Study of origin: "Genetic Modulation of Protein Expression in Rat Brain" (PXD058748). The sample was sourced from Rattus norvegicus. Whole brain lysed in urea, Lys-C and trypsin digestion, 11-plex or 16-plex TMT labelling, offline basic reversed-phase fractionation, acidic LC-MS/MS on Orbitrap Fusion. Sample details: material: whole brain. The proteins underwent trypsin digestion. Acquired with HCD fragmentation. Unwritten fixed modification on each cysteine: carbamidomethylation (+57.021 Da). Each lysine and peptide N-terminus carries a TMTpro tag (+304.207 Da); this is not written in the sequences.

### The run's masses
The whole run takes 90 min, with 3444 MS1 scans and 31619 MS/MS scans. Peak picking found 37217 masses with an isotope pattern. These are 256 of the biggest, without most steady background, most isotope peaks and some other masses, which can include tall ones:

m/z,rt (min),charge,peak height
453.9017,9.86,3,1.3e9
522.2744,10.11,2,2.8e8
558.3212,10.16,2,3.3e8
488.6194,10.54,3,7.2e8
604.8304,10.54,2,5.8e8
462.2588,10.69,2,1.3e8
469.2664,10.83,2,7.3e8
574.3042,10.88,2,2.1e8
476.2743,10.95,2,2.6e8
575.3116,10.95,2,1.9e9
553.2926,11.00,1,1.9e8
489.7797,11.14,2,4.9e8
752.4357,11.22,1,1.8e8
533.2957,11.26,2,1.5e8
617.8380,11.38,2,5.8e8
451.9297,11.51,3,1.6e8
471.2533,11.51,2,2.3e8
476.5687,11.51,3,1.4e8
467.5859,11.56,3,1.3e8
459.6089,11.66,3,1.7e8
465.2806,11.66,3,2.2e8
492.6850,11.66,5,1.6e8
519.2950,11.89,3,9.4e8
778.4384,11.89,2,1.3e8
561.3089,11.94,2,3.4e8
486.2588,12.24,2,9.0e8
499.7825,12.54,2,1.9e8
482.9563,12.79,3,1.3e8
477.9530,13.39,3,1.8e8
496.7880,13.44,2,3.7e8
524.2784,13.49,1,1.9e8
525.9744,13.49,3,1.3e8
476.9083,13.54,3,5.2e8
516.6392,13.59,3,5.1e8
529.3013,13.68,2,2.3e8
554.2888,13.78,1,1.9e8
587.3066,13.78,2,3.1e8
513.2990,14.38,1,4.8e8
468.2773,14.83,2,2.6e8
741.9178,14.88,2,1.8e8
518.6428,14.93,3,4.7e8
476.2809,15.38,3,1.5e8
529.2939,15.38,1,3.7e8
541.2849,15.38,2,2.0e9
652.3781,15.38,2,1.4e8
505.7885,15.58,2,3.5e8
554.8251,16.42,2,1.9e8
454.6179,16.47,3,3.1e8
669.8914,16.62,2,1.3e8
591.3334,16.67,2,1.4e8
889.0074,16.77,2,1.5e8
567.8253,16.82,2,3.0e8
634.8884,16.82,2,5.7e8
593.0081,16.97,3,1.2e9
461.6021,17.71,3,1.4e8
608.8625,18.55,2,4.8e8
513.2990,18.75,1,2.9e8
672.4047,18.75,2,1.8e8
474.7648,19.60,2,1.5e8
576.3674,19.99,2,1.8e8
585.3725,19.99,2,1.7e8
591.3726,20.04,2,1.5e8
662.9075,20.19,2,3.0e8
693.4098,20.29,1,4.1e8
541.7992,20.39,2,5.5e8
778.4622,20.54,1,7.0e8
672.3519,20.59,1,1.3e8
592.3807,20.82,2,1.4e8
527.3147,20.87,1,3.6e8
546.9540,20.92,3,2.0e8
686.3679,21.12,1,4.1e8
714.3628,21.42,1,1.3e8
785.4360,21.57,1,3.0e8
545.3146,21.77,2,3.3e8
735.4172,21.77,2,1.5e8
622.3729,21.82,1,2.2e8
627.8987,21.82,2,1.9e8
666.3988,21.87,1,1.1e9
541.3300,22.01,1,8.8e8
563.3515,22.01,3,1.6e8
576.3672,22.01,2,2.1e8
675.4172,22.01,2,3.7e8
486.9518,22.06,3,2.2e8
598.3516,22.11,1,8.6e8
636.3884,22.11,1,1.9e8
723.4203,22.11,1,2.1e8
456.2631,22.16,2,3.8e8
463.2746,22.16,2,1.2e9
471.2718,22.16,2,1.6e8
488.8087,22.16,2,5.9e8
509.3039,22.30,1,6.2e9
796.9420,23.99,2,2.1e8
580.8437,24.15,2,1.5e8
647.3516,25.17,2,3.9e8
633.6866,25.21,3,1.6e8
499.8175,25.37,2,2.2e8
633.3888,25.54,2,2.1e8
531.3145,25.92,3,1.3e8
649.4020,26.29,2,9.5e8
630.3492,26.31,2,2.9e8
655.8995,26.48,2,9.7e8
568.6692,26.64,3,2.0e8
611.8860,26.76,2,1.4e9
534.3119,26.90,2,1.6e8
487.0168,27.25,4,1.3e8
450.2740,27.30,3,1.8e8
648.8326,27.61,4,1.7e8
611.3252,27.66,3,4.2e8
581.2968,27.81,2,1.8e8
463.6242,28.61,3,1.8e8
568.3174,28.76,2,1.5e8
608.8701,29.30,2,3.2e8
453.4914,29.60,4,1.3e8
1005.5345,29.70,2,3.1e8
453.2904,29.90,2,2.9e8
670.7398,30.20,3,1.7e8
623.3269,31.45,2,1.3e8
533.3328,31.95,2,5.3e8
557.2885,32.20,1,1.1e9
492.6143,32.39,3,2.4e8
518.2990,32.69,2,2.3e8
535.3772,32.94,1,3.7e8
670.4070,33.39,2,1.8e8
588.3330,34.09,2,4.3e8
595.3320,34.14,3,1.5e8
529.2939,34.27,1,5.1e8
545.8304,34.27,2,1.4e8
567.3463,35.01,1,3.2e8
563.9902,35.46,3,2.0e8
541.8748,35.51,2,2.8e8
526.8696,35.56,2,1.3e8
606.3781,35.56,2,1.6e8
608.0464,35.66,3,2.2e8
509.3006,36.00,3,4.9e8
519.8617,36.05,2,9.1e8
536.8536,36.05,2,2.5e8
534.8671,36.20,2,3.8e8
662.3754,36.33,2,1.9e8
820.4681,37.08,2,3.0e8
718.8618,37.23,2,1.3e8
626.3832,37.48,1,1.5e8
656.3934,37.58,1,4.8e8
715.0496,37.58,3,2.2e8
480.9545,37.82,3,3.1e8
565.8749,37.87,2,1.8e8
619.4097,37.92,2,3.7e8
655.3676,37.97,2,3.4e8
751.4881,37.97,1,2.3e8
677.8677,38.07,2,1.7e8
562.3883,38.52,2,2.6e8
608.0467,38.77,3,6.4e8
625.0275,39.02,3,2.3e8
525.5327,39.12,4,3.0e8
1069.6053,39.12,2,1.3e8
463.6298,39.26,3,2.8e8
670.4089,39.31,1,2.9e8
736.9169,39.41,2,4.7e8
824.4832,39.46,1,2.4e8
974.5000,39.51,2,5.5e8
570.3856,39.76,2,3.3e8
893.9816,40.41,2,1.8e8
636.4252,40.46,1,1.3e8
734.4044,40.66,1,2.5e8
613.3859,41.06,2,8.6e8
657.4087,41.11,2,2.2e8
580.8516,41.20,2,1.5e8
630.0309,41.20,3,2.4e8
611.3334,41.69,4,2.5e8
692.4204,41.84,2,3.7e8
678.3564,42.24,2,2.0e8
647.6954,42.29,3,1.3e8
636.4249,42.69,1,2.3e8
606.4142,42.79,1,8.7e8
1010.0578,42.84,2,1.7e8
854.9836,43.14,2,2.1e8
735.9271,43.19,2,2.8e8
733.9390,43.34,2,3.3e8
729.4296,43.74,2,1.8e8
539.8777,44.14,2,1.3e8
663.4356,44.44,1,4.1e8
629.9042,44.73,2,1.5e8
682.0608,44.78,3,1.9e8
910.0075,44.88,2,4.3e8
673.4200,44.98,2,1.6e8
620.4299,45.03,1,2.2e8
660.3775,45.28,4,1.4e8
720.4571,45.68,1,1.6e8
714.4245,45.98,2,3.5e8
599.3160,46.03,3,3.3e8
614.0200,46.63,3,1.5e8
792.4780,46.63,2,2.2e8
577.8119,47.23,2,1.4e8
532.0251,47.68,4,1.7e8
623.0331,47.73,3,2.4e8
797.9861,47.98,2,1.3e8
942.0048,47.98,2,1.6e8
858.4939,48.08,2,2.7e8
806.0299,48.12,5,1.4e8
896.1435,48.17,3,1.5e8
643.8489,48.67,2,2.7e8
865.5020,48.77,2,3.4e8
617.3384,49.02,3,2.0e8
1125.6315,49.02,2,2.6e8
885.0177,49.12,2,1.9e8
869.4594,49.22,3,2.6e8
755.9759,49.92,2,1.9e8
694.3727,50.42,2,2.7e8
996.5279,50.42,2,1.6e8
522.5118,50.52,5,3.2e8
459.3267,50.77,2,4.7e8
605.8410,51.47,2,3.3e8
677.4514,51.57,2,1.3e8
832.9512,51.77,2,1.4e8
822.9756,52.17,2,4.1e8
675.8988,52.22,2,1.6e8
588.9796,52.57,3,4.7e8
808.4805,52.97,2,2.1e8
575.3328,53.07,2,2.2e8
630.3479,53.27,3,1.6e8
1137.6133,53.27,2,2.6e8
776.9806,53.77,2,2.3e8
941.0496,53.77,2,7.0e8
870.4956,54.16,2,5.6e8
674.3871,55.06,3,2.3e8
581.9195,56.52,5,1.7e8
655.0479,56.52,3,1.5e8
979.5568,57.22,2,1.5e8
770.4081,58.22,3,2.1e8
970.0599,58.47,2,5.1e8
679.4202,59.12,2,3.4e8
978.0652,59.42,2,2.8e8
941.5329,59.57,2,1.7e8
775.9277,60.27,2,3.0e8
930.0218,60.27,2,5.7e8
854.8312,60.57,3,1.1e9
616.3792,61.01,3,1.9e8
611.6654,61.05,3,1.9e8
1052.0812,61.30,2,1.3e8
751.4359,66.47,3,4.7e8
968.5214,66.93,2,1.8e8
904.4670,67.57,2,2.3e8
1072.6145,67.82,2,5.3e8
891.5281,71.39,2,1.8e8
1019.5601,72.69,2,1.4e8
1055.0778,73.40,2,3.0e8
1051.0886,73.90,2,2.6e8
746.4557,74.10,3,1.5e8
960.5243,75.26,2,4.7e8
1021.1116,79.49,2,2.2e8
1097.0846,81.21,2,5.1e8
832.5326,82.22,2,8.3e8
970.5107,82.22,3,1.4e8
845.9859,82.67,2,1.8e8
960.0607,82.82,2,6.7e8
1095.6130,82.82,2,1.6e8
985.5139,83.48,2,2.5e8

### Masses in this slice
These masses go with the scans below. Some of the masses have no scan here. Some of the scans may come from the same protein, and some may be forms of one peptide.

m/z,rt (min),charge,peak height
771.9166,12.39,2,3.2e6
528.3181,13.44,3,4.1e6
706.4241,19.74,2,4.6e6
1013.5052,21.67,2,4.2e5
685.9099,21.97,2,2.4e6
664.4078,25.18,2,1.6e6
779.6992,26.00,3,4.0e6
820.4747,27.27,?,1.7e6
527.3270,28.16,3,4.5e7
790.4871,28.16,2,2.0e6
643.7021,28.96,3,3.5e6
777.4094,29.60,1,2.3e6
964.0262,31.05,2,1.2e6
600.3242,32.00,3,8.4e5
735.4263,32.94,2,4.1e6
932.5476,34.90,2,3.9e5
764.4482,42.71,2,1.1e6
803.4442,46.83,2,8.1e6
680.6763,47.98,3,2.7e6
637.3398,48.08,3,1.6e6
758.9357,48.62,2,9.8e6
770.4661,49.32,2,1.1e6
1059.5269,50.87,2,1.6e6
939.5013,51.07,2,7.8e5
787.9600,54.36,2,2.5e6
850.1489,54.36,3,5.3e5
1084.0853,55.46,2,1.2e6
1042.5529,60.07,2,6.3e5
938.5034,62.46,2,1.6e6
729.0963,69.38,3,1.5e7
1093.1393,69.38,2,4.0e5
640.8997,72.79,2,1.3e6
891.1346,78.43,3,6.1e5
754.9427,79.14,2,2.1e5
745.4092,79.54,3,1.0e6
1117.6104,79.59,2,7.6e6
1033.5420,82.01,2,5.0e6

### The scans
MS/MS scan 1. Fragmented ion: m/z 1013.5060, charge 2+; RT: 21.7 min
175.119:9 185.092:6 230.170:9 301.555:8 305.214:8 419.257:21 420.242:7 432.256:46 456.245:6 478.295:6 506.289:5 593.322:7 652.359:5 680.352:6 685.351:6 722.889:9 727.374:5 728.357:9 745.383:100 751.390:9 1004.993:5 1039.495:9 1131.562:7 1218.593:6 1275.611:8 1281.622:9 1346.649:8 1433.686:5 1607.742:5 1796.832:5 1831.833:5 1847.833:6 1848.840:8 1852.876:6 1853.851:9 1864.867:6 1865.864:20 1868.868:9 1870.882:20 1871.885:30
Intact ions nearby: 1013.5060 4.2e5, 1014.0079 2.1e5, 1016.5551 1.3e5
Peak assignments: y1 (175.119) | y4 (432.256) | y7 (745.383) | y11 (1131.562) | y12 (1218.593) | y13 (1275.611) | y14 (1346.649) | y15 (1433.686) | y17 (1607.742) | b1 (419.257) | b2 (506.289) | b3 (593.322) | b4 (680.352) | b5 (751.390) | b9 (1039.495) | b11 (1281.622) | y7-H2O (727.374) | y7-NH3 (728.357) | a2 (478.295) | a4 (652.359) | p-NH3²⁺ (1004.993) | int(PS) (185.092) | intact tag (305.214)
Rank 1: NSSSAGSGSLEPSEGLSR
P(correct): 99%
Other contenders: none in contention

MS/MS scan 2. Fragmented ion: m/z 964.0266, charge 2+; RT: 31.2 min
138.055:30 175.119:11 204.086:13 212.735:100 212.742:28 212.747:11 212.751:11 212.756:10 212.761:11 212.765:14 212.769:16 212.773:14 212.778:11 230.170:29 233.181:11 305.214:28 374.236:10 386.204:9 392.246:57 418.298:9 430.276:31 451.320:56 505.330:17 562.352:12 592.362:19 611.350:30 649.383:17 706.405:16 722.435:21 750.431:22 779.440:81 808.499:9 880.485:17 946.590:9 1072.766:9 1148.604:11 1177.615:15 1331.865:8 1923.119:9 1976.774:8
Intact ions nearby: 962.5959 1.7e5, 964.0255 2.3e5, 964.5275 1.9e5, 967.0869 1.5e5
Peak assignments: y1 (451.320) | y2 (611.350) | y4 (779.440) | y5 (880.485) | y8 (1177.615) | b1 (392.246) | b2 (505.330) | b3 (592.362) | b4 (649.383) | b5 (750.431) | b9 (1148.604) | a5 (722.435) | intact tag (305.214)
Rank 1: SISGTPAETPACK
P(correct): 99%
Other contenders: none in contention

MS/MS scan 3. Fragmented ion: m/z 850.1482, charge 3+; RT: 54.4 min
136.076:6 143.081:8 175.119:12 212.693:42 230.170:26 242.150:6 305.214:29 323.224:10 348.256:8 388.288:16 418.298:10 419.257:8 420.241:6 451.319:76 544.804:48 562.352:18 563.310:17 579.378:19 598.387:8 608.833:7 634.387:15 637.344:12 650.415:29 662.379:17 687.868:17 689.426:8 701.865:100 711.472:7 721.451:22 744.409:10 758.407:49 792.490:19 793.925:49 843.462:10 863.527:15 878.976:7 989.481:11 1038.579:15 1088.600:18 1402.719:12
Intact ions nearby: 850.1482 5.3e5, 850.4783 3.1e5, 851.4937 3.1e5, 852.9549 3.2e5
Peak assignments: y1 (451.319) | y2 (579.378) | y3 (650.415) | y4 (721.451) | y5 (792.490) | y6 (863.527) | b1 (418.298) | b3 (689.426) | b7 (1088.600) | b7²⁺ (544.804) | b8²⁺ (608.833) | b9²⁺ (637.344) | b10 (1402.719) | b10²⁺ (701.865) | b11²⁺ (758.407) | b12²⁺ (793.925) | b13²⁺ (843.462) | b14²⁺ (878.976) | y2-NH3 (562.352) | int(AA) (143.081) | int(AVA) (242.150) | intact tag (305.214)
Rank 1: LRDGNLDQGELAVAAAAQK
P(correct): 99%
Other contenders: none in contention
Likely also present: NSGVPDDIFK (2+, m/z 850.48): b3 (563.310) | y2 (598.387) | b4 (662.379) | y3 (711.472) | b7 (989.481) | y6 (1038.579)

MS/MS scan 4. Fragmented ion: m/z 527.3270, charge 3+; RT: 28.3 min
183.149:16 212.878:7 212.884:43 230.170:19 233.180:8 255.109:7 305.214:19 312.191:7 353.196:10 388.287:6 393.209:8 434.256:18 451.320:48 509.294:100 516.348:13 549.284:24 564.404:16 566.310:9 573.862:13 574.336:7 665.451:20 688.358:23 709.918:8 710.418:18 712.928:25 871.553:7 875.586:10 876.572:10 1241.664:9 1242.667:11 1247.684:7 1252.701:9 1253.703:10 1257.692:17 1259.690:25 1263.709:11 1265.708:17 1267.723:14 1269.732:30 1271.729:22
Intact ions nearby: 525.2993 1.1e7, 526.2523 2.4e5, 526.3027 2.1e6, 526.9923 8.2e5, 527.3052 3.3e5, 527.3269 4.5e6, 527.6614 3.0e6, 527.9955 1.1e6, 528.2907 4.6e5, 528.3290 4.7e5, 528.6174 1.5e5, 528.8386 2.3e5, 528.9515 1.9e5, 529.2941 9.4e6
Peak assignments: y1 (451.320) | y2 (564.404) | y3 (665.451) | y5 (875.586) | y6²⁺ (516.348) | y7²⁺ (573.862) | b1 (434.256) | b2 (549.284) | b3²⁺ (353.196) | b3-NH3 (688.358) | b4-NH3²⁺ (393.209) | int(PIT) (312.191) | intact tag (305.214)
Rank 1: EDRPITIK
P(correct): 99%
Other contenders: none in contention

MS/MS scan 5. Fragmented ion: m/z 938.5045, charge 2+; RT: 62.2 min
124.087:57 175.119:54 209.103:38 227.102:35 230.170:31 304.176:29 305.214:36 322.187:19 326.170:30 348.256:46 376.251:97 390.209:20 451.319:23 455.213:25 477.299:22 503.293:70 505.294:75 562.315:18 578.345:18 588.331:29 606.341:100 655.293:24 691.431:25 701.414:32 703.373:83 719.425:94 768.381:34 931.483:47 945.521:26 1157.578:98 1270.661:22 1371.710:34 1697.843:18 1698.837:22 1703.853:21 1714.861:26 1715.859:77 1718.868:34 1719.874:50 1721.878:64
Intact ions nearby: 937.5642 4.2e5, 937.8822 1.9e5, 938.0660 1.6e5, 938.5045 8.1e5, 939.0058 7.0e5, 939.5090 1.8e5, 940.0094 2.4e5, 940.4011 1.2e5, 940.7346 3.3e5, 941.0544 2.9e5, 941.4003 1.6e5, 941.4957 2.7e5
Peak assignments: y1 (175.119) | y3 (390.209) | y4 (503.293) | y6 (703.373) | y8 (931.483) | y10 (1157.578) | y11 (1270.661) | y12 (1371.710) | b1 (376.251) | b2 (505.294) | b3 (606.341) | b4 (719.425) | b6 (945.521) | b3-H2O (588.331) | b4-H2O (701.414) | a1 (348.256) | a2 (477.299) | a3 (578.345) | a4 (691.431) | int(PE) (227.102) | int(PEV) (326.170) | int(PEVE) (455.213) | int(PEVEAE) (655.293) | intact tag (305.214)
Rank 1: AETLPEVEAELSQR
P(correct): 99%
Other contenders: none in contention

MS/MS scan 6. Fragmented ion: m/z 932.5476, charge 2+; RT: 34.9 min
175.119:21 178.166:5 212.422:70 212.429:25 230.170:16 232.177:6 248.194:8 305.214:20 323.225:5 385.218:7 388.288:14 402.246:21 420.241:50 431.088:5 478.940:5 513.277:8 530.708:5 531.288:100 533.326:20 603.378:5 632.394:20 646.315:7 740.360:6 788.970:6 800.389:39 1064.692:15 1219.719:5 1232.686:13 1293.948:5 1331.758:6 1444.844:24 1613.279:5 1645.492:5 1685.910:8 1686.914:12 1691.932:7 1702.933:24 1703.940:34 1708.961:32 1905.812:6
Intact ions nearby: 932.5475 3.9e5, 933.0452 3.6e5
Peak assignments: y1 (175.119) | y3 (402.246) | y4 (531.288) | y5 (646.315) | y7 (800.389) | y8 (1232.686) | y9 (1331.758) | y10 (1444.844) | b1 (420.241) | b2 (533.326) | b3 (632.394) | b4 (1064.692) | y3-NH3 (385.218) | y4-H2O (513.277) | intact tag (305.214)
Rank 1: DLVKPGDENLR
P(correct): 90%
Other contenders: none in contention

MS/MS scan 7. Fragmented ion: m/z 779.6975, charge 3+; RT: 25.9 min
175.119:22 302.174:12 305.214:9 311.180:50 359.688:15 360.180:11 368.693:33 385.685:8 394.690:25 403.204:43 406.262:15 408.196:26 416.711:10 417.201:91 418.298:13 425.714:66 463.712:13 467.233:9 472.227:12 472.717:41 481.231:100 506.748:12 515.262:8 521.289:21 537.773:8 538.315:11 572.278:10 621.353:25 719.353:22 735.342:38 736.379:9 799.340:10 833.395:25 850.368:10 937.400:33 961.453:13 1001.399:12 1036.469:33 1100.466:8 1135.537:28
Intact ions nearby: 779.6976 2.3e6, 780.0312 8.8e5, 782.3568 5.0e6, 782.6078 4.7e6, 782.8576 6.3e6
Peak assignments: y1 (175.119) | y6 (799.340) | y8 (1001.399) | y9 (1100.466) | b1 (406.262) | b2 (521.289) | y5-CH4SO (572.278) | y6-CH4SO (735.342) | y7-CH4SO (850.368) | y8-CH4SO (937.400) | y9-CH4SO (1036.469) | y10-CH4SO (1135.537) | b4-CH4SO (719.353) | b5-CH4SO (833.395) | b6-CH4SO (961.453) | intact tag (305.214)
Rank 1: TDM(ox)DNQIVVSDYAQM(ox)DR
P(correct): 90%
Other contenders: none in contention

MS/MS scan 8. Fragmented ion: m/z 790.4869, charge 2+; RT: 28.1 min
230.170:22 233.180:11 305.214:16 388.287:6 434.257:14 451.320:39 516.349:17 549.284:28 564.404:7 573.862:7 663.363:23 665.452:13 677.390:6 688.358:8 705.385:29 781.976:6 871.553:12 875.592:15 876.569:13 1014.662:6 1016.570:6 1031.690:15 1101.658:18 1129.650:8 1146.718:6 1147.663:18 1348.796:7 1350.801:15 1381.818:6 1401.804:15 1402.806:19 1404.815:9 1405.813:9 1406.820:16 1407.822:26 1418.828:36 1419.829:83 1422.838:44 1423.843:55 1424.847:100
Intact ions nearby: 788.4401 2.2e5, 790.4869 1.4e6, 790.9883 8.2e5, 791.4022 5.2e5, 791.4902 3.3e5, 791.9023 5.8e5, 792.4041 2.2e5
Same neutral mass as scan 4, in a different charge state and at about the same time. Recurring here: that scan's b1, b2, y1, y2, y3, y5, y6²⁺ and y7²⁺.
Peak assignments: y1 (451.320) | y2 (564.404) | y3 (665.452) | y5 (875.592) | y6 (1031.690) | y6²⁺ (516.349) | y7 (1146.718) | y7²⁺ (573.862) | b1 (434.257) | b2 (549.284) | b3 (705.385) | b6 (1016.570) | b7 (1129.650) | y6-NH3 (1014.662) | b3-NH3 (688.358) | a3 (677.390) | a7 (1101.658) | p-NH3²⁺ (781.976) | intact tag (305.214)
Rank 1: EDRPITIK
P(correct): 99%
Other contenders: none in contention

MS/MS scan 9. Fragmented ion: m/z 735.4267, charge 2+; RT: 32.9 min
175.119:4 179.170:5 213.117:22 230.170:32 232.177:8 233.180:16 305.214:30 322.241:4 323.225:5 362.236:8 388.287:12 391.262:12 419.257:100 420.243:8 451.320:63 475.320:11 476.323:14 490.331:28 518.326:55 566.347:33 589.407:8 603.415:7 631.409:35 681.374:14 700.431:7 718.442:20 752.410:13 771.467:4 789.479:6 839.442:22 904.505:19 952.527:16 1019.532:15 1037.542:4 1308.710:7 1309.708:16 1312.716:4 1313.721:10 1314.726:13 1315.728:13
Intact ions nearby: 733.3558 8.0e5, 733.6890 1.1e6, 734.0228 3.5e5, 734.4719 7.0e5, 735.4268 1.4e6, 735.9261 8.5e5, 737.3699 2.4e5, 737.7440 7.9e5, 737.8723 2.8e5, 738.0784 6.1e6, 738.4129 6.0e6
Peak assignments: y1 (451.320) | y2 (566.347) | y3 (681.374) | y4 (752.410) | y5 (839.442) | y6 (952.527) | b1 (362.236) | b2 (419.257) | b3 (518.326) | b4 (631.409) | b5 (718.442) | b6 (789.479) | b7 (904.505) | b8 (1019.532) | b5-H2O (700.431) | b6-H2O (771.467) | a2 (391.262) | a3 (490.331) | a4 (603.415) | intact tag (305.214)
Rank 1: GGVLSADDK
P(correct): 99%
Other contenders: none in contention

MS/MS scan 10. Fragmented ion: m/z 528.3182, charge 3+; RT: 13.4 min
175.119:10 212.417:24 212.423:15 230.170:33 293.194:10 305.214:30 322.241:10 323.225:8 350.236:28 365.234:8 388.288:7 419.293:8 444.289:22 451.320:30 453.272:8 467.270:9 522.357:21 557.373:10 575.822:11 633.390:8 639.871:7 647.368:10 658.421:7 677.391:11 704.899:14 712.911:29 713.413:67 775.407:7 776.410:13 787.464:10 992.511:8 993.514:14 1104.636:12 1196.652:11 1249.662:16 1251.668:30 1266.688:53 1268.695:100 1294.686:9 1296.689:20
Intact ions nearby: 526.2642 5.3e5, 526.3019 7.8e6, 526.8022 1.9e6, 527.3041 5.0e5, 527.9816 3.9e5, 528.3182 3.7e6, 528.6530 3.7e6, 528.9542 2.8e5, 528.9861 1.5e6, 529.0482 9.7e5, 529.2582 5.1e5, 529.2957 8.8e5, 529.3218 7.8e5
Peak assignments: y1 (451.320) | y2 (522.357) | b5²⁺ (467.270) | y3-NH3 (633.390) | y6-NH3 (992.511) | y7-H2O (1104.636) | b2-NH3 (557.373) | b3-NH3 (658.421) | b4-NH3 (787.464) | intact tag (305.214)
Rank 1: RLTEEQAK
P(correct): 90%
Other contenders: none in contention

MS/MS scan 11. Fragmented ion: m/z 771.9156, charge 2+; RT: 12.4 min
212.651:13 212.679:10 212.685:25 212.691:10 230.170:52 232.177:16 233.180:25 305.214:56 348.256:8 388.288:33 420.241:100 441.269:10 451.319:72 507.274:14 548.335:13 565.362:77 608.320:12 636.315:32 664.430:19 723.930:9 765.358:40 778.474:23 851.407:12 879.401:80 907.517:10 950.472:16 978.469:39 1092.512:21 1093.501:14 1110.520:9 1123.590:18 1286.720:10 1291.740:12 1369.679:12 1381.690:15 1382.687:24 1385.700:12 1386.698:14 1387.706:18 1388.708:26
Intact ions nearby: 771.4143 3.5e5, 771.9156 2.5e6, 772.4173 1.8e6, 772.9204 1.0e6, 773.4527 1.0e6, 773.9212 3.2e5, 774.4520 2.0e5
Peak assignments: y1 (451.319) | y2 (565.362) | y3 (664.430) | y4 (778.474) | y5 (907.517) | y7 (1123.590) | b1 (420.241) | b2 (507.274) | b3 (636.315) | b4 (765.358) | b5 (879.401) | b6 (978.469) | b7 (1092.512) | y2-NH3 (548.335) | a3 (608.320) | a5 (851.407) | a6 (950.472) | intact tag (305.214)
Rank 1: DSEENVNK
P(correct): 99%
Other contenders: none in contention

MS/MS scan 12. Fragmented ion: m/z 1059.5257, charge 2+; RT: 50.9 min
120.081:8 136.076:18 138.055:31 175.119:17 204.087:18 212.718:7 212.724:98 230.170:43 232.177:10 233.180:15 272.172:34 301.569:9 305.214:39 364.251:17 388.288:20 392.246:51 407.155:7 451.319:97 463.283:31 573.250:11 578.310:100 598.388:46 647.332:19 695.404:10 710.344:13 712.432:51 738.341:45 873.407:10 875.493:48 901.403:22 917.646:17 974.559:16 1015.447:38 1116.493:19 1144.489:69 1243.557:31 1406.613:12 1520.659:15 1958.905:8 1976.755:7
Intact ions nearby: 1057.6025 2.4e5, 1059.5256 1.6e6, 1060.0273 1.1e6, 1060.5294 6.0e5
Peak assignments: y1 (451.319) | y2 (598.388) | y3 (712.432) | y4 (875.493) | y5 (974.559) | b1 (392.246) | b2 (463.283) | b3 (578.310) | b4 (738.341) | b5 (901.403) | b6 (1015.447) | b7 (1144.489) | b8 (1243.557) | b9 (1406.613) | b10 (1520.659) | y3-NH3 (695.404) | a1 (364.251) | a4 (710.344) | a5 (873.407) | a7 (1116.493) | int(YNE) (407.155) | imm(F) (120.081) | imm(Y) (136.076) | intact tag (305.214)
Rank 1: SADCYNEVYNFK
P(correct): 99%
Other contenders: none in contention

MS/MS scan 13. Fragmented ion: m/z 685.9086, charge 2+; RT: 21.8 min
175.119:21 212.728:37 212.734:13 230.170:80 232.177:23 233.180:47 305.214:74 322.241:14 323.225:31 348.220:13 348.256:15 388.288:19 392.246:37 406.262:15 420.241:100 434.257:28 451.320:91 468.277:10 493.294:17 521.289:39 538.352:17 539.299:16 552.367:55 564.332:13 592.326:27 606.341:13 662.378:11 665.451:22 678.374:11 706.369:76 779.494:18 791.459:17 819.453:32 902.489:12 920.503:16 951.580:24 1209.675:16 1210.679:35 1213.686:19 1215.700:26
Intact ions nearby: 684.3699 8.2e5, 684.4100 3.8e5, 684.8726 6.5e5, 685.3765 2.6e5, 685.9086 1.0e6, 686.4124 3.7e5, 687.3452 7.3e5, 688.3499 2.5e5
Peak assignments: y1 (451.320) | y2 (552.367) | y3 (665.451) | y4 (779.494) | y6 (951.580) | b1 (420.241) | b2 (521.289) | b3 (592.326) | b4 (706.369) | b5 (819.453) | b6 (920.503) | b6-H2O (902.489) | a1 (392.246) | a2 (493.294) | a3 (564.332) | a4 (678.374) | a5 (791.459) | intact tag (305.214)
Rank 1: DTANLTK
P(correct): 99%
Other contenders: none in contention

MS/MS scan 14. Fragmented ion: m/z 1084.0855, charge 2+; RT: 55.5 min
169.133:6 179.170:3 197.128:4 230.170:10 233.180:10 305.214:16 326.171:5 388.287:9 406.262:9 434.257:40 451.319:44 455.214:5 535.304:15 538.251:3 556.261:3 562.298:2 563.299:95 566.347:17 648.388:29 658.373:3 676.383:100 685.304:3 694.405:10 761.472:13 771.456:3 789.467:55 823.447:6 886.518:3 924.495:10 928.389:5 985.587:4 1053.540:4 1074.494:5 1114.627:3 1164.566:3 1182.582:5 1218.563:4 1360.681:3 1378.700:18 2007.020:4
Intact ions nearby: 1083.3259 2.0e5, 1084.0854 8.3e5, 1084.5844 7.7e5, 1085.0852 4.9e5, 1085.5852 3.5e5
Peak assignments: y1 (451.319) | y2 (566.347) | y3 (694.405) | y4 (823.447) | y5 (924.495) | y6 (1053.540) | y7 (1182.582) | y9 (1378.700) | b1 (434.257) | b2 (563.299) | b3 (676.383) | b4 (789.467) | b5 (886.518) | b6 (985.587) | b7 (1114.627) | y7-H2O (1164.566) | y9-H2O (1360.681) | b3-H2O (658.373) | b4-H2O (771.456) | a1 (406.262) | a2 (535.304) | a3 (648.388) | a4 (761.472) | int(PV-CO) (169.133) | int(PV) (197.128) | int(PVE) (326.171) | int(PVEE) (455.214) | int(PVEET) (556.261) | int(PVEETE) (685.304) | intact tag (305.214)
Rank 1: EELLPVEETEQDK
P(correct): 99%
Other contenders: none in contention

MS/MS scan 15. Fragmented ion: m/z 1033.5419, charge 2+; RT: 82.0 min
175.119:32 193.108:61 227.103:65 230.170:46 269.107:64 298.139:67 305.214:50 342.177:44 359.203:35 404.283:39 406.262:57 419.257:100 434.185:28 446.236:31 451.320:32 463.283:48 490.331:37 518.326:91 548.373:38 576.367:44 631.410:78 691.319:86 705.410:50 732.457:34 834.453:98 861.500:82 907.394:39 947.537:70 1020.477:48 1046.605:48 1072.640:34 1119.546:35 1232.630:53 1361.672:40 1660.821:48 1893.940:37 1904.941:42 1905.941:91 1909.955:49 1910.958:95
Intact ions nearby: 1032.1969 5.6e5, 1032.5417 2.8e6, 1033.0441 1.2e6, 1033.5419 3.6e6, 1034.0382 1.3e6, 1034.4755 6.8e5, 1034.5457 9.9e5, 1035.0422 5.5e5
Peak assignments: y1 (175.119) | y3 (359.203) | y4 (446.236) | y6 (691.319) | y8 (907.394) | y9 (1020.477) | y10 (1119.546) | y11 (1232.630) | y12 (1361.672) | y15 (1660.821) | b1 (406.262) | b2 (463.283) | b3 (576.367) | b4 (705.410) | b5 (834.453) | b6 (947.537) | b7 (1046.605) | y3-NH3 (342.177) | a3 (548.373) | intact tag (305.214)
Rank 1: TGLEELVLSEMNSPSR
P(correct): 99%
Other contenders: none in contention

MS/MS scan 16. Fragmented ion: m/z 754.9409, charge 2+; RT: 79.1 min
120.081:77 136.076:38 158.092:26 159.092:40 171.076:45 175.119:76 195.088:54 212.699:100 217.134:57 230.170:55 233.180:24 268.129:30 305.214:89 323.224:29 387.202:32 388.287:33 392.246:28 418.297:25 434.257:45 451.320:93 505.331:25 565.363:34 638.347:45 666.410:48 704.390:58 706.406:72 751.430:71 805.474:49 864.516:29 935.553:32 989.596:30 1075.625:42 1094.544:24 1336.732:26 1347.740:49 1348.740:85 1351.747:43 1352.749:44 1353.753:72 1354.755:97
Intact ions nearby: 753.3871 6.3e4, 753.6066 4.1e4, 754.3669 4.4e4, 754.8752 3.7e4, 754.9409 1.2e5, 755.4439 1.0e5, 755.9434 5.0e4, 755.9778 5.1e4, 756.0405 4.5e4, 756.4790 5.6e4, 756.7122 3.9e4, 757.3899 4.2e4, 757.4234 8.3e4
Peak assignments: y1 (175.119) | y10 (1075.625) | b1 (434.257) | b3 (638.347) | b4 (751.430) | b5 (864.516) | b6 (935.553) | y1-NH3 (158.092) | imm(F) (120.081) | intact tag (305.214)
Rank 1: EGFLLALTQGR
P(correct): 99%
Other contenders: none in contention

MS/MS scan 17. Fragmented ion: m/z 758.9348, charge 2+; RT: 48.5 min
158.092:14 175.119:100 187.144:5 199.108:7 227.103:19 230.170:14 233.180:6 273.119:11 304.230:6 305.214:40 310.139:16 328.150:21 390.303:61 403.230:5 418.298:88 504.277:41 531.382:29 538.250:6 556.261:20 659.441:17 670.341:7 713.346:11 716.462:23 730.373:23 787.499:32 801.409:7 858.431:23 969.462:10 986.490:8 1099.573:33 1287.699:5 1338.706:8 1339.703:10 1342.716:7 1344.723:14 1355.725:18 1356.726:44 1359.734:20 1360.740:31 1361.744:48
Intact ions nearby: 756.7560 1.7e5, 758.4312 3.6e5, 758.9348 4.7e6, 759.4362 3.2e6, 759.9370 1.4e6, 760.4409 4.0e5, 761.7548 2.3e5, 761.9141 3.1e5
Peak assignments: y1 (175.119) | y3 (403.230) | y4 (504.277) | y6 (730.373) | y7 (801.409) | y8 (858.431) | y9 (986.490) | y10 (1099.573) | b1 (418.298) | b2 (531.382) | b3 (659.441) | b4 (716.462) | b5 (787.499) | y1-NH3 (158.092) | y2-NH3 (273.119) | y6-NH3 (713.346) | y9-NH3 (969.462) | a1 (390.303) | int(PE-CO) (199.108) | int(PE) (227.103) | int(PET-H2O) (310.139) | int(PET) (328.150) | int(PETLD) (556.261) | intact tag (305.214)
Rank 1: ILQGAPETLDR
P(correct): 99%
Other contenders: none in contention

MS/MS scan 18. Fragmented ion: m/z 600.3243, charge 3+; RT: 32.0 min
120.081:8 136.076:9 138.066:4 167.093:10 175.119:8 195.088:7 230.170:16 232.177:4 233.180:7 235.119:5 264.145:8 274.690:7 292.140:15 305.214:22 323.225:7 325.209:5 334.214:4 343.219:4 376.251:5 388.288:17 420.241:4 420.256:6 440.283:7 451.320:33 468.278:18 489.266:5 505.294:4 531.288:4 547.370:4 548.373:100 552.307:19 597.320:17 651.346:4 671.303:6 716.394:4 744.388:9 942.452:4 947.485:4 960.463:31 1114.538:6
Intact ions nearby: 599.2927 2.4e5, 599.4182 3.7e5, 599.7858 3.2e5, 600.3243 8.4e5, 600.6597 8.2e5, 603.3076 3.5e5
Peak assignments: y1 (451.320) | y2 (548.373) | y2²⁺ (274.690) | y3²⁺ (343.219) | y5²⁺ (420.256) | b1 (468.278) | b2 (597.320) | b3 (744.388) | b5 (960.463) | b7 (1114.538) | b5-H2O (942.452) | a1 (440.283) | a3 (716.394) | int(GH-CO) (167.093) | int(GH) (195.088) | int(HP) (235.119) | int(PGH) (292.140) | imm(F) (120.081) | imm(Y) (136.076) | intact tag (305.214)
Rank 1: YEFTDPGHPK
P(correct): 99%
Other contenders: none in contention

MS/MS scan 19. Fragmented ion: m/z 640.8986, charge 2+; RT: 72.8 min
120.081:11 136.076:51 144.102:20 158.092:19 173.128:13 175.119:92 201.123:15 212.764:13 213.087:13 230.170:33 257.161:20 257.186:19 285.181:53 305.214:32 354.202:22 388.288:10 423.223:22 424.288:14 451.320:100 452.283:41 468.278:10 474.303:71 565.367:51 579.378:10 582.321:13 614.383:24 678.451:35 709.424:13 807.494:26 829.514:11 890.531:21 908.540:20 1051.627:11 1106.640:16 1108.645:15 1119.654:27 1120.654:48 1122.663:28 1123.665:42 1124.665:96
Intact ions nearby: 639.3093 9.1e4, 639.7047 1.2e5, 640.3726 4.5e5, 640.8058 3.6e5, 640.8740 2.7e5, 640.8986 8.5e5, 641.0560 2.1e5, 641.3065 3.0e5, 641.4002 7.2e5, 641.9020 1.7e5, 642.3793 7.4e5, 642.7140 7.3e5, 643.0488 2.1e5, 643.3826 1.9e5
Peak assignments: y1 (175.119) | y4 (474.303) | y7 (829.514) | b1 (452.283) | b2 (565.367) | b3 (678.451) | b4 (807.494) | b5 (908.540) | y1-NH3 (158.092) | y2-NH3 (257.161) | b5-H2O (890.531) | a1 (424.288) | imm(F) (120.081) | intact tag (305.214)
Rank 1: FLLETVVR
P(correct): 99%
Other contenders: none in contention

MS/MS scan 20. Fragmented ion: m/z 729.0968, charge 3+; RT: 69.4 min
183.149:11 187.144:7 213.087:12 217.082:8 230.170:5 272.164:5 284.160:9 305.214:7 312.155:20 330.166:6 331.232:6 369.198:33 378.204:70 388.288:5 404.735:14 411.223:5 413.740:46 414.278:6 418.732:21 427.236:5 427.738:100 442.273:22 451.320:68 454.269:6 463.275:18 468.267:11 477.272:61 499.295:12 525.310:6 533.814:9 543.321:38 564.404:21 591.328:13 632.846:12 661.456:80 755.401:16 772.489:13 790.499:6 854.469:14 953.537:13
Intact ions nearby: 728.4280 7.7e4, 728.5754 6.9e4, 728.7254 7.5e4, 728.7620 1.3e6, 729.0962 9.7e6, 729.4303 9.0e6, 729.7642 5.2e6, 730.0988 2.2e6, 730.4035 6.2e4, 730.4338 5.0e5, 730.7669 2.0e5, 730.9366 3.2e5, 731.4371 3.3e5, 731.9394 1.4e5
Peak assignments: y1 (451.320) | y2 (564.404) | y3 (661.456) | y3²⁺ (331.232) | y4 (790.499) | b1 (442.273) | b2 (543.321) | b2²⁺ (272.164) | b4 (755.401) | b4²⁺ (378.204) | b5 (854.469) | b5²⁺ (427.738) | b6 (953.537) | b6²⁺ (477.272) | b7²⁺ (533.814) | b8²⁺ (591.328) | y4-H2O (772.489) | b2-H2O (525.310) | b4-H2O²⁺ (369.198) | b5-H2O²⁺ (418.732) | b6-H2O²⁺ (468.267) | b9-H2O²⁺ (632.846) | a1 (414.278) | int(PD) (213.087) | int(DT) (217.082) | int(PDV) (312.155) | int(LDT) (330.166) | int(PDVV) (411.223) | intact tag (305.214)
Rank 1: HTPDVVLDTLEPLK
P(correct): 99%
Other contenders: none in contention

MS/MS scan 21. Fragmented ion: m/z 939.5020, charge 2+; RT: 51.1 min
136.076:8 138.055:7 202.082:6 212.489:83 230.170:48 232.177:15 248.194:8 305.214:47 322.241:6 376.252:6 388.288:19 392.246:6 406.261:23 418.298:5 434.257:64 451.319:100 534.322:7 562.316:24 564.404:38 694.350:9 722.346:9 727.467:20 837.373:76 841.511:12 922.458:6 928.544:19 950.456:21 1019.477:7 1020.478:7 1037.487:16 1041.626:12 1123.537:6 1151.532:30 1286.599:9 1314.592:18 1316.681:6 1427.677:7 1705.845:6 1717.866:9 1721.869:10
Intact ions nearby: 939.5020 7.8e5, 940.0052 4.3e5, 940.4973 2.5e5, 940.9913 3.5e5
Peak assignments: y1 (451.319) | y2 (564.404) | y3 (727.467) | y4 (841.511) | y5 (928.544) | y6 (1041.626) | y8 (1316.681) | b1 (434.257) | b2 (562.316) | b3 (722.346) | b4 (837.373) | b5 (950.456) | b6 (1037.487) | b7 (1151.532) | b8 (1314.592) | b9 (1427.677) | b6-H2O (1019.477) | a1 (406.261) | a2 (534.322) | a3 (694.350) | a5 (922.458) | a7 (1123.537) | a8 (1286.599) | int(SN) (202.082) | imm(Y) (136.076) | intact tag (305.214) | b6-H2O M+1 (1020.478)
Rank 1: EQCDLSNYLK
P(correct): 99%
Other contenders: none in contention

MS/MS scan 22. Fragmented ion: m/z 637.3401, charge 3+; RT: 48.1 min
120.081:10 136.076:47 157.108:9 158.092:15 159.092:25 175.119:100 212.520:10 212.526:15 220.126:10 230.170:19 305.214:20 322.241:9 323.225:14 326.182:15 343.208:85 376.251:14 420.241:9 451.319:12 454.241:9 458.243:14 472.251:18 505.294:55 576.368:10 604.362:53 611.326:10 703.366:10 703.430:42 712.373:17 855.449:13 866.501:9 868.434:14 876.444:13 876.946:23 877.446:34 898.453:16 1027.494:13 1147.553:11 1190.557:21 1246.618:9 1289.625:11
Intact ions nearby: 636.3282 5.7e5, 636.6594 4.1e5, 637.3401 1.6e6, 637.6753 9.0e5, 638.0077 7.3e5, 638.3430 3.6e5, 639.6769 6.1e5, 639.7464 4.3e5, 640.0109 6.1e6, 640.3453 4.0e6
Peak assignments: y1 (175.119) | y3 (343.208) | y4 (472.251) | y7²⁺ (458.243) | y11²⁺ (703.366) | b1 (376.251) | b2 (505.294) | b3 (604.362) | b4 (703.430) | b5 (866.501) | y1-H2O (157.108) | y1-NH3 (158.092) | y3-NH3 (326.182) | y4-H2O (454.241) | y5-NH3 (611.326) | y6-NH3 (712.373) | y7-NH3 (898.453) | y8-NH3 (1027.494) | y9-NH3 (1190.557) | y10-NH3 (1289.625) | a3 (576.368) | imm(Y) (136.076) | imm(W) (159.092) | intact tag (305.214)
Rank 1: AEVVYEWTREPAR
P(correct): 99%
Other contenders: none in contention

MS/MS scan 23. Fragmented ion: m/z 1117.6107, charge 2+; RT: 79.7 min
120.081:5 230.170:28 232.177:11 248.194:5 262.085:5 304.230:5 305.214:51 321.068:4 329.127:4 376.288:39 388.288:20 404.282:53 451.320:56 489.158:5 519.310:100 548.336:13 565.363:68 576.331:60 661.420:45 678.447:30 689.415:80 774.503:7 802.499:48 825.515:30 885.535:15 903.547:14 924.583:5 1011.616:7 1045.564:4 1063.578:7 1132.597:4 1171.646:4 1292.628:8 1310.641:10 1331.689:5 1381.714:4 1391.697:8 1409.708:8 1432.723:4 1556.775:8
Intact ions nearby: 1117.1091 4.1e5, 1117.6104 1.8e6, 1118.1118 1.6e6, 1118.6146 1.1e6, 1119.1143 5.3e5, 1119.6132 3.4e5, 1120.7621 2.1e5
Peak assignments: y1 (451.320) | y2 (565.363) | y3 (678.447) | y4 (825.515) | y5 (924.583) | y6 (1011.616) | y7 (1171.646) | y9 (1432.723) | b1 (404.282) | b2 (519.310) | b3 (576.331) | b4 (689.415) | b5 (802.499) | b6 (903.547) | b7 (1063.578) | b9 (1310.641) | b10 (1409.708) | b11 (1556.775) | y3-NH3 (661.420) | b6-H2O (885.535) | b7-H2O (1045.564) | b9-H2O (1292.628) | b10-H2O (1391.697) | a1 (376.288) | a3 (548.336) | a5 (774.503) | a10 (1381.714) | int(TC) (262.085) | int(CC) (321.068) | imm(F) (120.081) | intact tag (305.214)
Rank 1: VDGLLTCCSVFINK
P(correct): 99%
Other contenders: none in contention

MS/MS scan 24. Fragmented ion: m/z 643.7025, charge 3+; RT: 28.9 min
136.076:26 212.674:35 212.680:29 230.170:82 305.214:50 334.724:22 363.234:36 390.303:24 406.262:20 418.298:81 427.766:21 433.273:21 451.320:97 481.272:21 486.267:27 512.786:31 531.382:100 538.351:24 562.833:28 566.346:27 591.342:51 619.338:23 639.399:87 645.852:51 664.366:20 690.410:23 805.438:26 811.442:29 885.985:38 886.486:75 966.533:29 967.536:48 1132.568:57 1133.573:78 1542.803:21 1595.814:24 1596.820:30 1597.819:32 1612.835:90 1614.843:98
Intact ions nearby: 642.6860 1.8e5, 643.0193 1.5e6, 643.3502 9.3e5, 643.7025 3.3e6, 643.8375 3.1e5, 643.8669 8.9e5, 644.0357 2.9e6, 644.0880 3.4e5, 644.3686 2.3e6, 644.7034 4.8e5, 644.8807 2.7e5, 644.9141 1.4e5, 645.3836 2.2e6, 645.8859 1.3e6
Peak assignments: y1 (451.320) | y2 (538.351) | y3 (639.399) | y7²⁺ (562.833) | b1 (406.262) | b4 (591.342) | b5 (690.410) | b6 (805.438) | b7²⁺ (481.272) | b10²⁺ (645.852) | int(DRLT) (486.267) | intact tag (305.214)
Rank 1: TGGAVDRLTDTSK
P(correct): 99%
Other contenders: none in contention

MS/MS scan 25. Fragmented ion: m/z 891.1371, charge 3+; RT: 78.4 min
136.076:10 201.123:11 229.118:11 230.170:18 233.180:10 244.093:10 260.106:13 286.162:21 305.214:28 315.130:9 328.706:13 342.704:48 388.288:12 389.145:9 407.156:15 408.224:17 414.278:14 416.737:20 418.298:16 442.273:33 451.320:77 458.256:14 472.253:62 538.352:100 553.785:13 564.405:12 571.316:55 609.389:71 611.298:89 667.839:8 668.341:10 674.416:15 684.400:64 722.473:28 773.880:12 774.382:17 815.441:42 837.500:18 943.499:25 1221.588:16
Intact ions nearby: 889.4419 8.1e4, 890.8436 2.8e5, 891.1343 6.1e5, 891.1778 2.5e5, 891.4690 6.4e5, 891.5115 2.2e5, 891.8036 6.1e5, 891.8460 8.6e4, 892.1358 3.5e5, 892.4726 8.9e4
Peak assignments: y1 (451.320) | y2 (538.352) | y3 (609.389) | y4 (722.473) | y5 (837.500) | b1 (442.273) | b2 (571.316) | b2²⁺ (286.162) | b3 (684.400) | b3²⁺ (342.704) | b4 (815.441) | b4²⁺ (408.224) | b5 (943.499) | b5²⁺ (472.253) | b6²⁺ (553.785) | b7 (1221.588) | b7²⁺ (611.298) | b8²⁺ (667.839) | b10-H2O²⁺ (773.880) | a1 (414.278) | int(DL-CO) (201.123) | int(DL) (229.118) | int(QD) (244.093) | int(MQ) (260.106) | int(AQD) (315.130) | int(QYD) (407.156) | imm(Y) (136.076) | intact tag (305.214) | b8²⁺ M+1 (668.341) | b10-H2O²⁺ M+1 (774.382)
Rank 1: HELMQYDLETAAQDLASK
P(correct): 99%
Other contenders: none in contention

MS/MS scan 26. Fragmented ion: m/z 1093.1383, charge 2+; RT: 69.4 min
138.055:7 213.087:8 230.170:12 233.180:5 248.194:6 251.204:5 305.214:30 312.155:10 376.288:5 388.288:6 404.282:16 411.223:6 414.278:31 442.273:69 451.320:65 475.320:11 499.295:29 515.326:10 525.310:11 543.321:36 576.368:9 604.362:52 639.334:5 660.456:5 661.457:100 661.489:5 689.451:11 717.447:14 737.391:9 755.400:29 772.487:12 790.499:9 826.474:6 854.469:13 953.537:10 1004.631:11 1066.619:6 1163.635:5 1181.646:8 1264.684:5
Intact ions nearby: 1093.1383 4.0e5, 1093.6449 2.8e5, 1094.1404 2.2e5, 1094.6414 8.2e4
Same neutral mass as scan 20, at another charge and at about the same time. The peaks in common include scan 20's b1, b2, b4, b5, b6, y1, y3 and y4.
Peak assignments: y1 (451.320) | y3 (661.457) | y4 (790.499) | y6 (1004.631) | b1 (442.273) | b2 (543.321) | b4 (755.400) | b5 (854.469) | b6 (953.537) | b7 (1066.619) | b8 (1181.646) | y4-H2O (772.487) | b2-H2O (525.310) | b4-H2O (737.391) | b8-H2O (1163.635) | b9-H2O (1264.684) | a1 (414.278) | a2 (515.326) | a5 (826.474) | int(PD) (213.087) | int(PDV) (312.155) | int(PDVV) (411.223) | int(PDVVLD) (639.334) | intact tag (305.214)
Rank 1: HTPDVVLDTLEPLK
P(correct): 99%
Other contenders: none in contention

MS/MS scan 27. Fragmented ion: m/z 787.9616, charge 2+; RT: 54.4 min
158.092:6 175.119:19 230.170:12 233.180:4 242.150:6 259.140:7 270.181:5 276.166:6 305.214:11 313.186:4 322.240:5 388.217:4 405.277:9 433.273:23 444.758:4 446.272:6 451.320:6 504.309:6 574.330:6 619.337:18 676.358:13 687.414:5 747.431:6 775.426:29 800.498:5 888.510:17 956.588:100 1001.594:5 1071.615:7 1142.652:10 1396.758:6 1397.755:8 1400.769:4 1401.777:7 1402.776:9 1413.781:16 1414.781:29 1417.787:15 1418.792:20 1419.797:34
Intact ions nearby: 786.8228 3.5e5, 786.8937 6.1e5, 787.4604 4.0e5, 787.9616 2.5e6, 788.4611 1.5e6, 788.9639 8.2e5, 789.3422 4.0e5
Peak assignments: y1 (175.119) | y2 (276.166) | y4 (446.272) | y5 (574.330) | y6 (687.414) | y7 (800.498) | y9 (956.588) | y10 (1071.615) | y11 (1142.652) | b1 (433.273) | b2 (504.309) | b3 (619.337) | b4 (676.358) | b5 (775.426) | b6 (888.510) | b7 (1001.594) | y1-NH3 (158.092) | y2-NH3 (259.140) | a1 (405.277) | a5 (747.431) | int(LQ) (242.150) | int(GVL) (270.181) | int(LQA) (313.186) | intact tag (305.214)
Rank 1: QADGVLLQAVTR
P(correct): 99%
Other contenders: none in contention

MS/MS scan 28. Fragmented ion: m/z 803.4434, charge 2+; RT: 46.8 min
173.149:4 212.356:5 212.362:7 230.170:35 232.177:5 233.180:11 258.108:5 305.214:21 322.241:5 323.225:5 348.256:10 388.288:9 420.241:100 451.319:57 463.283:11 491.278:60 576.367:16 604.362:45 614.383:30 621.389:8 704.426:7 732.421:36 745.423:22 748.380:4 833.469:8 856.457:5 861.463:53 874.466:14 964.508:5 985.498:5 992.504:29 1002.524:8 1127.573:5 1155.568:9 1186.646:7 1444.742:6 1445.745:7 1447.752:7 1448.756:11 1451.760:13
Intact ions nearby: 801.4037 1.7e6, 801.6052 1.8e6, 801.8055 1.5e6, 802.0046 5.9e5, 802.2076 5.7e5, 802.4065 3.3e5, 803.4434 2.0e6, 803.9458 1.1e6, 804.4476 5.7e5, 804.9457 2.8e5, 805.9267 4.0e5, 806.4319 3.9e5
Peak assignments: y1 (451.319) | y2 (614.383) | y3 (745.423) | y4 (874.466) | y5 (1002.524) | y7 (1186.646) | b1 (420.241) | b2 (491.278) | b3 (604.362) | b4 (732.421) | b5 (861.463) | b6 (992.504) | b7 (1155.568) | y4-H2O (856.457) | y5-NH3 (985.498) | a2 (463.283) | a3 (576.367) | a4 (704.426) | a5 (833.469) | a6 (964.508) | a7 (1127.573) | int(QE) (258.108) | intact tag (305.214)
Rank 1: DALQEMYK
P(correct): 99%
Other contenders: none in contention

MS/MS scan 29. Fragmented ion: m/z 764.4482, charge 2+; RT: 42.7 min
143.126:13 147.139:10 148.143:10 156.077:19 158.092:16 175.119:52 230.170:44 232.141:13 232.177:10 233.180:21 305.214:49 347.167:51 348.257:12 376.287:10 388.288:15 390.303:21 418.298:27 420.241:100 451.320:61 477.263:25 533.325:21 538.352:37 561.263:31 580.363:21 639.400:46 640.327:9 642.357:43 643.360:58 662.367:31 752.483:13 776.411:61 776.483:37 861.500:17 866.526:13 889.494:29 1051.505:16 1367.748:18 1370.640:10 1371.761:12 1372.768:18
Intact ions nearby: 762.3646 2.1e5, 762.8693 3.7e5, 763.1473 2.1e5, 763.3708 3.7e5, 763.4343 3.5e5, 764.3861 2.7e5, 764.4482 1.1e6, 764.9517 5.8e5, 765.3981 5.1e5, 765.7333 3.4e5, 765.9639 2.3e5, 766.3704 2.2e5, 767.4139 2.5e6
Peak assignments: y1 (451.320) | y2 (538.352) | y3 (639.400) | y4 (752.483) | y5 (866.526) | b1 (420.241) | b2 (533.325) | b3 (662.367) | b4 (776.411) | b5 (889.494) | a5 (861.500) | intact tag (305.214)
Rank 1: DLENITSK
P(correct): 99%
Other contenders: none in contention

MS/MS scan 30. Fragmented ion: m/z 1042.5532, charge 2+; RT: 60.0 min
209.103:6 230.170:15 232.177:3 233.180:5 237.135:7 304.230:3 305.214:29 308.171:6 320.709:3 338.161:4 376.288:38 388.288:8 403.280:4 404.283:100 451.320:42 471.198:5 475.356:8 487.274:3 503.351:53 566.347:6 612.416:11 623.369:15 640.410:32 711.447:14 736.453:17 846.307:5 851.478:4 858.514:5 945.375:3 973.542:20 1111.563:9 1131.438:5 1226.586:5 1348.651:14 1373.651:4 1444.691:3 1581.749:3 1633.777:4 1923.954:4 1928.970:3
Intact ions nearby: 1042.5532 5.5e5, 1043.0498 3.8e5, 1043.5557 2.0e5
Peak assignments: y1 (451.320) | y2 (566.347) | y3 (623.369) | y4 (736.453) | y5 (851.478) | y7 (1111.563) | y8 (1226.586) | y9 (1373.651) | y10 (1444.691) | y11 (1581.749) | b1 (404.283) | b2 (503.351) | b3 (640.410) | b4 (711.447) | b5 (858.514) | b6 (973.542) | b6²⁺ (487.274) | b9 (1348.651) | b12 (1633.777) | a1 (376.288) | a2 (475.356) | a3 (612.416) | int(HA) (209.103) | int(VH) (237.135) | int(VHA) (308.171) | int(HAFD) (471.198) | intact tag (305.214)
Rank 1: VVHAFDMEDLGDK
P(correct): 99%
Other contenders: none in contention

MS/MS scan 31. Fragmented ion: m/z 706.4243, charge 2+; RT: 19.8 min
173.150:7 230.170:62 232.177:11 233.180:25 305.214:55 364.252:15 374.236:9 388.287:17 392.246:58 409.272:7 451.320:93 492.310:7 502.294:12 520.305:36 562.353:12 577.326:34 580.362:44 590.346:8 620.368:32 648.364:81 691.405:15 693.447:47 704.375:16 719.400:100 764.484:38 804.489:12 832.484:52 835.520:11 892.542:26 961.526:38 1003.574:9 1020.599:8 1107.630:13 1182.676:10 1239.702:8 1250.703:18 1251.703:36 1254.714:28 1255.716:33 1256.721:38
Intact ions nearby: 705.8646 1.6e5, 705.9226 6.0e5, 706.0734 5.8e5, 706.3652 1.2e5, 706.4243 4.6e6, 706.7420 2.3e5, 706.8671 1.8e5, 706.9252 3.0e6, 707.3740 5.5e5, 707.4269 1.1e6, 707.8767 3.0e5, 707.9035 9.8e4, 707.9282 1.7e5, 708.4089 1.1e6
Peak assignments: y1 (451.320) | y2 (580.362) | y3 (693.447) | y4 (764.484) | y5 (835.520) | y6 (892.542) | y7 (1020.599) | b1 (392.246) | b2 (520.305) | b3 (577.326) | b4 (648.364) | b5 (719.400) | b6 (832.484) | b7 (961.526) | y2-H2O (562.353) | y4-NH3²⁺ (374.236) | y7-NH3 (1003.574) | b2-H2O (502.294) | a1 (364.252) | a2 (492.310) | a4 (620.368) | a5 (691.405) | a6 (804.489) | intact tag (305.214)
Rank 1: SQGAALEK
P(correct): 99%
Other contenders: none in contention

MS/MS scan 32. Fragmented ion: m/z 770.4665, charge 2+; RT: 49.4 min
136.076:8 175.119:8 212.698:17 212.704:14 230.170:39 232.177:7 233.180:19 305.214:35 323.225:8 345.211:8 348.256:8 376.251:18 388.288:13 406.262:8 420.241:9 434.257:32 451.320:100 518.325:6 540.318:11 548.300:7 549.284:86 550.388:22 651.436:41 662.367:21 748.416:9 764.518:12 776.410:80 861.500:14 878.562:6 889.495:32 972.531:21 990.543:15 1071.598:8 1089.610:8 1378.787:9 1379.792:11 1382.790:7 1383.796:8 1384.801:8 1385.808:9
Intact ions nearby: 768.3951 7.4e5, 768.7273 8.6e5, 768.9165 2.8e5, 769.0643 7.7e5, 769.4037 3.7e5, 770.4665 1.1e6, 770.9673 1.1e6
Peak assignments: y1 (451.320) | y2 (550.388) | y3 (651.436) | y4 (764.518) | y5 (878.562) | b1 (434.257) | b2 (549.284) | b3 (662.367) | b4 (776.410) | b5 (889.495) | b6 (990.543) | b7 (1089.610) | b6-H2O (972.531) | b7-H2O (1071.598) | a1 (406.262) | a4 (748.416) | a5 (861.500) | intact tag (305.214)
Rank 1: EDLNITVK
P(correct): 99%
Other contenders: none in contention

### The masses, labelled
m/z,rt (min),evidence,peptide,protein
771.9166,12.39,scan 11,DSEENVNK,Rb1cc1
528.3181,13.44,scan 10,RLTEEQAK,Dlg2
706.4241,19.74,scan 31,SQGAALEK,Mdh1
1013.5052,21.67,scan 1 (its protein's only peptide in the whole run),NSSSAGSGSLEPSEGLSR,Dcaf11 (rests on one peptide)
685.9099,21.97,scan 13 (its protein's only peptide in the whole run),DTANLTK,Asap2 (rests on one peptide)
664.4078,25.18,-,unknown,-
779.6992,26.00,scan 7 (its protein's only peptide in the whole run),TDM(ox)DNQIVVSDYAQM(ox)DR,Cct4 (rests on one peptide)
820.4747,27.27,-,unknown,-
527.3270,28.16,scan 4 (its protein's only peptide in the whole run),EDRPITIK,Vps28 (rests on one peptide)
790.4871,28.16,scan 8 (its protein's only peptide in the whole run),EDRPITIK,Vps28 (rests on one peptide)
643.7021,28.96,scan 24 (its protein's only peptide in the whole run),TGGAVDRLTDTSK,Tppp3 (rests on one peptide)
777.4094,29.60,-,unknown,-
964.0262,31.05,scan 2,SISGTPAETPACK,Hectd4
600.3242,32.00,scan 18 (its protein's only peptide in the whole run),YEFTDPGHPK,Klhl29 (rests on one peptide)
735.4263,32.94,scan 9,GGVLSADDK,Vps13d
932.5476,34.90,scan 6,DLVKPGDENLR,Gripap1
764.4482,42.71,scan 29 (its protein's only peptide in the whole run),DLENITSK,Ssh2 (rests on one peptide)
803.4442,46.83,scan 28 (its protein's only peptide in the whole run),DALQEMYK,Agpat3 (rests on one peptide)
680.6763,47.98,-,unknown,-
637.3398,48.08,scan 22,AEVVYEWTREPAR,Gabra1
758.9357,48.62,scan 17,ILQGAPETLDR,Prune1
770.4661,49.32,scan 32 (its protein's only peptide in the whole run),EDLNITVK,Oma1 (rests on one peptide)
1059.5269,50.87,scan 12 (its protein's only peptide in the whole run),SADCYNEVYNFK,Tmem87a (rests on one peptide)
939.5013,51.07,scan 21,EQCDLSNYLK,Rb1cc1
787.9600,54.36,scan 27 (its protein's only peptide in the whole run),QADGVLLQAVTR,Celsr2 (rests on one peptide)
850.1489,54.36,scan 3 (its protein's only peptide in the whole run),LRDGNLDQGELAVAAAAQK,Vars2 (rests on one peptide)
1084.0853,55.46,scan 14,EELLPVEETEQDK,Itpr1
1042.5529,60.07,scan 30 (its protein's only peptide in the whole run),VVHAFDMEDLGDK,Cisd1 (rests on one peptide)
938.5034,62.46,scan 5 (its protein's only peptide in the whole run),AETLPEVEAELSQR,Ppfia4 (rests on one peptide)
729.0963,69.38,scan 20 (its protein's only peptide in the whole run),HTPDVVLDTLEPLK,Srgap2 (rests on one peptide)
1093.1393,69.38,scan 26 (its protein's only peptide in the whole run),HTPDVVLDTLEPLK,Srgap2 (rests on one peptide)
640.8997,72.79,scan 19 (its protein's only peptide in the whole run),FLLETVVR,Rabgap1l (rests on one peptide)
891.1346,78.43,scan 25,HELMQYDLETAAQDLASK,Snx4
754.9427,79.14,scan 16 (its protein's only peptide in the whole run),EGFLLALTQGR,Nagk (rests on one peptide)
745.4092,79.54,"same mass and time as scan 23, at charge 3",VDGLLTCCSVFINK,Ddah1
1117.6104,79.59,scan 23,VDGLLTCCSVFINK,Ddah1
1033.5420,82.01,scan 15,TGLEELVLSEMNSPSR,Gripap1

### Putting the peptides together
- Scans 6 and 15: 2 peptides of GRIP1-associated protein 1 (Gripap1, Q9JHZ4). These scans cover residues 639-654 and 775-785 of its 837 residues.
- Scans 11 and 21: 2 peptides of RB1-inducible coiled-coil protein 1 (Rb1cc1, D3ZHK4). These scans cover residues 828-837 and 883-890 of its 1588 residues.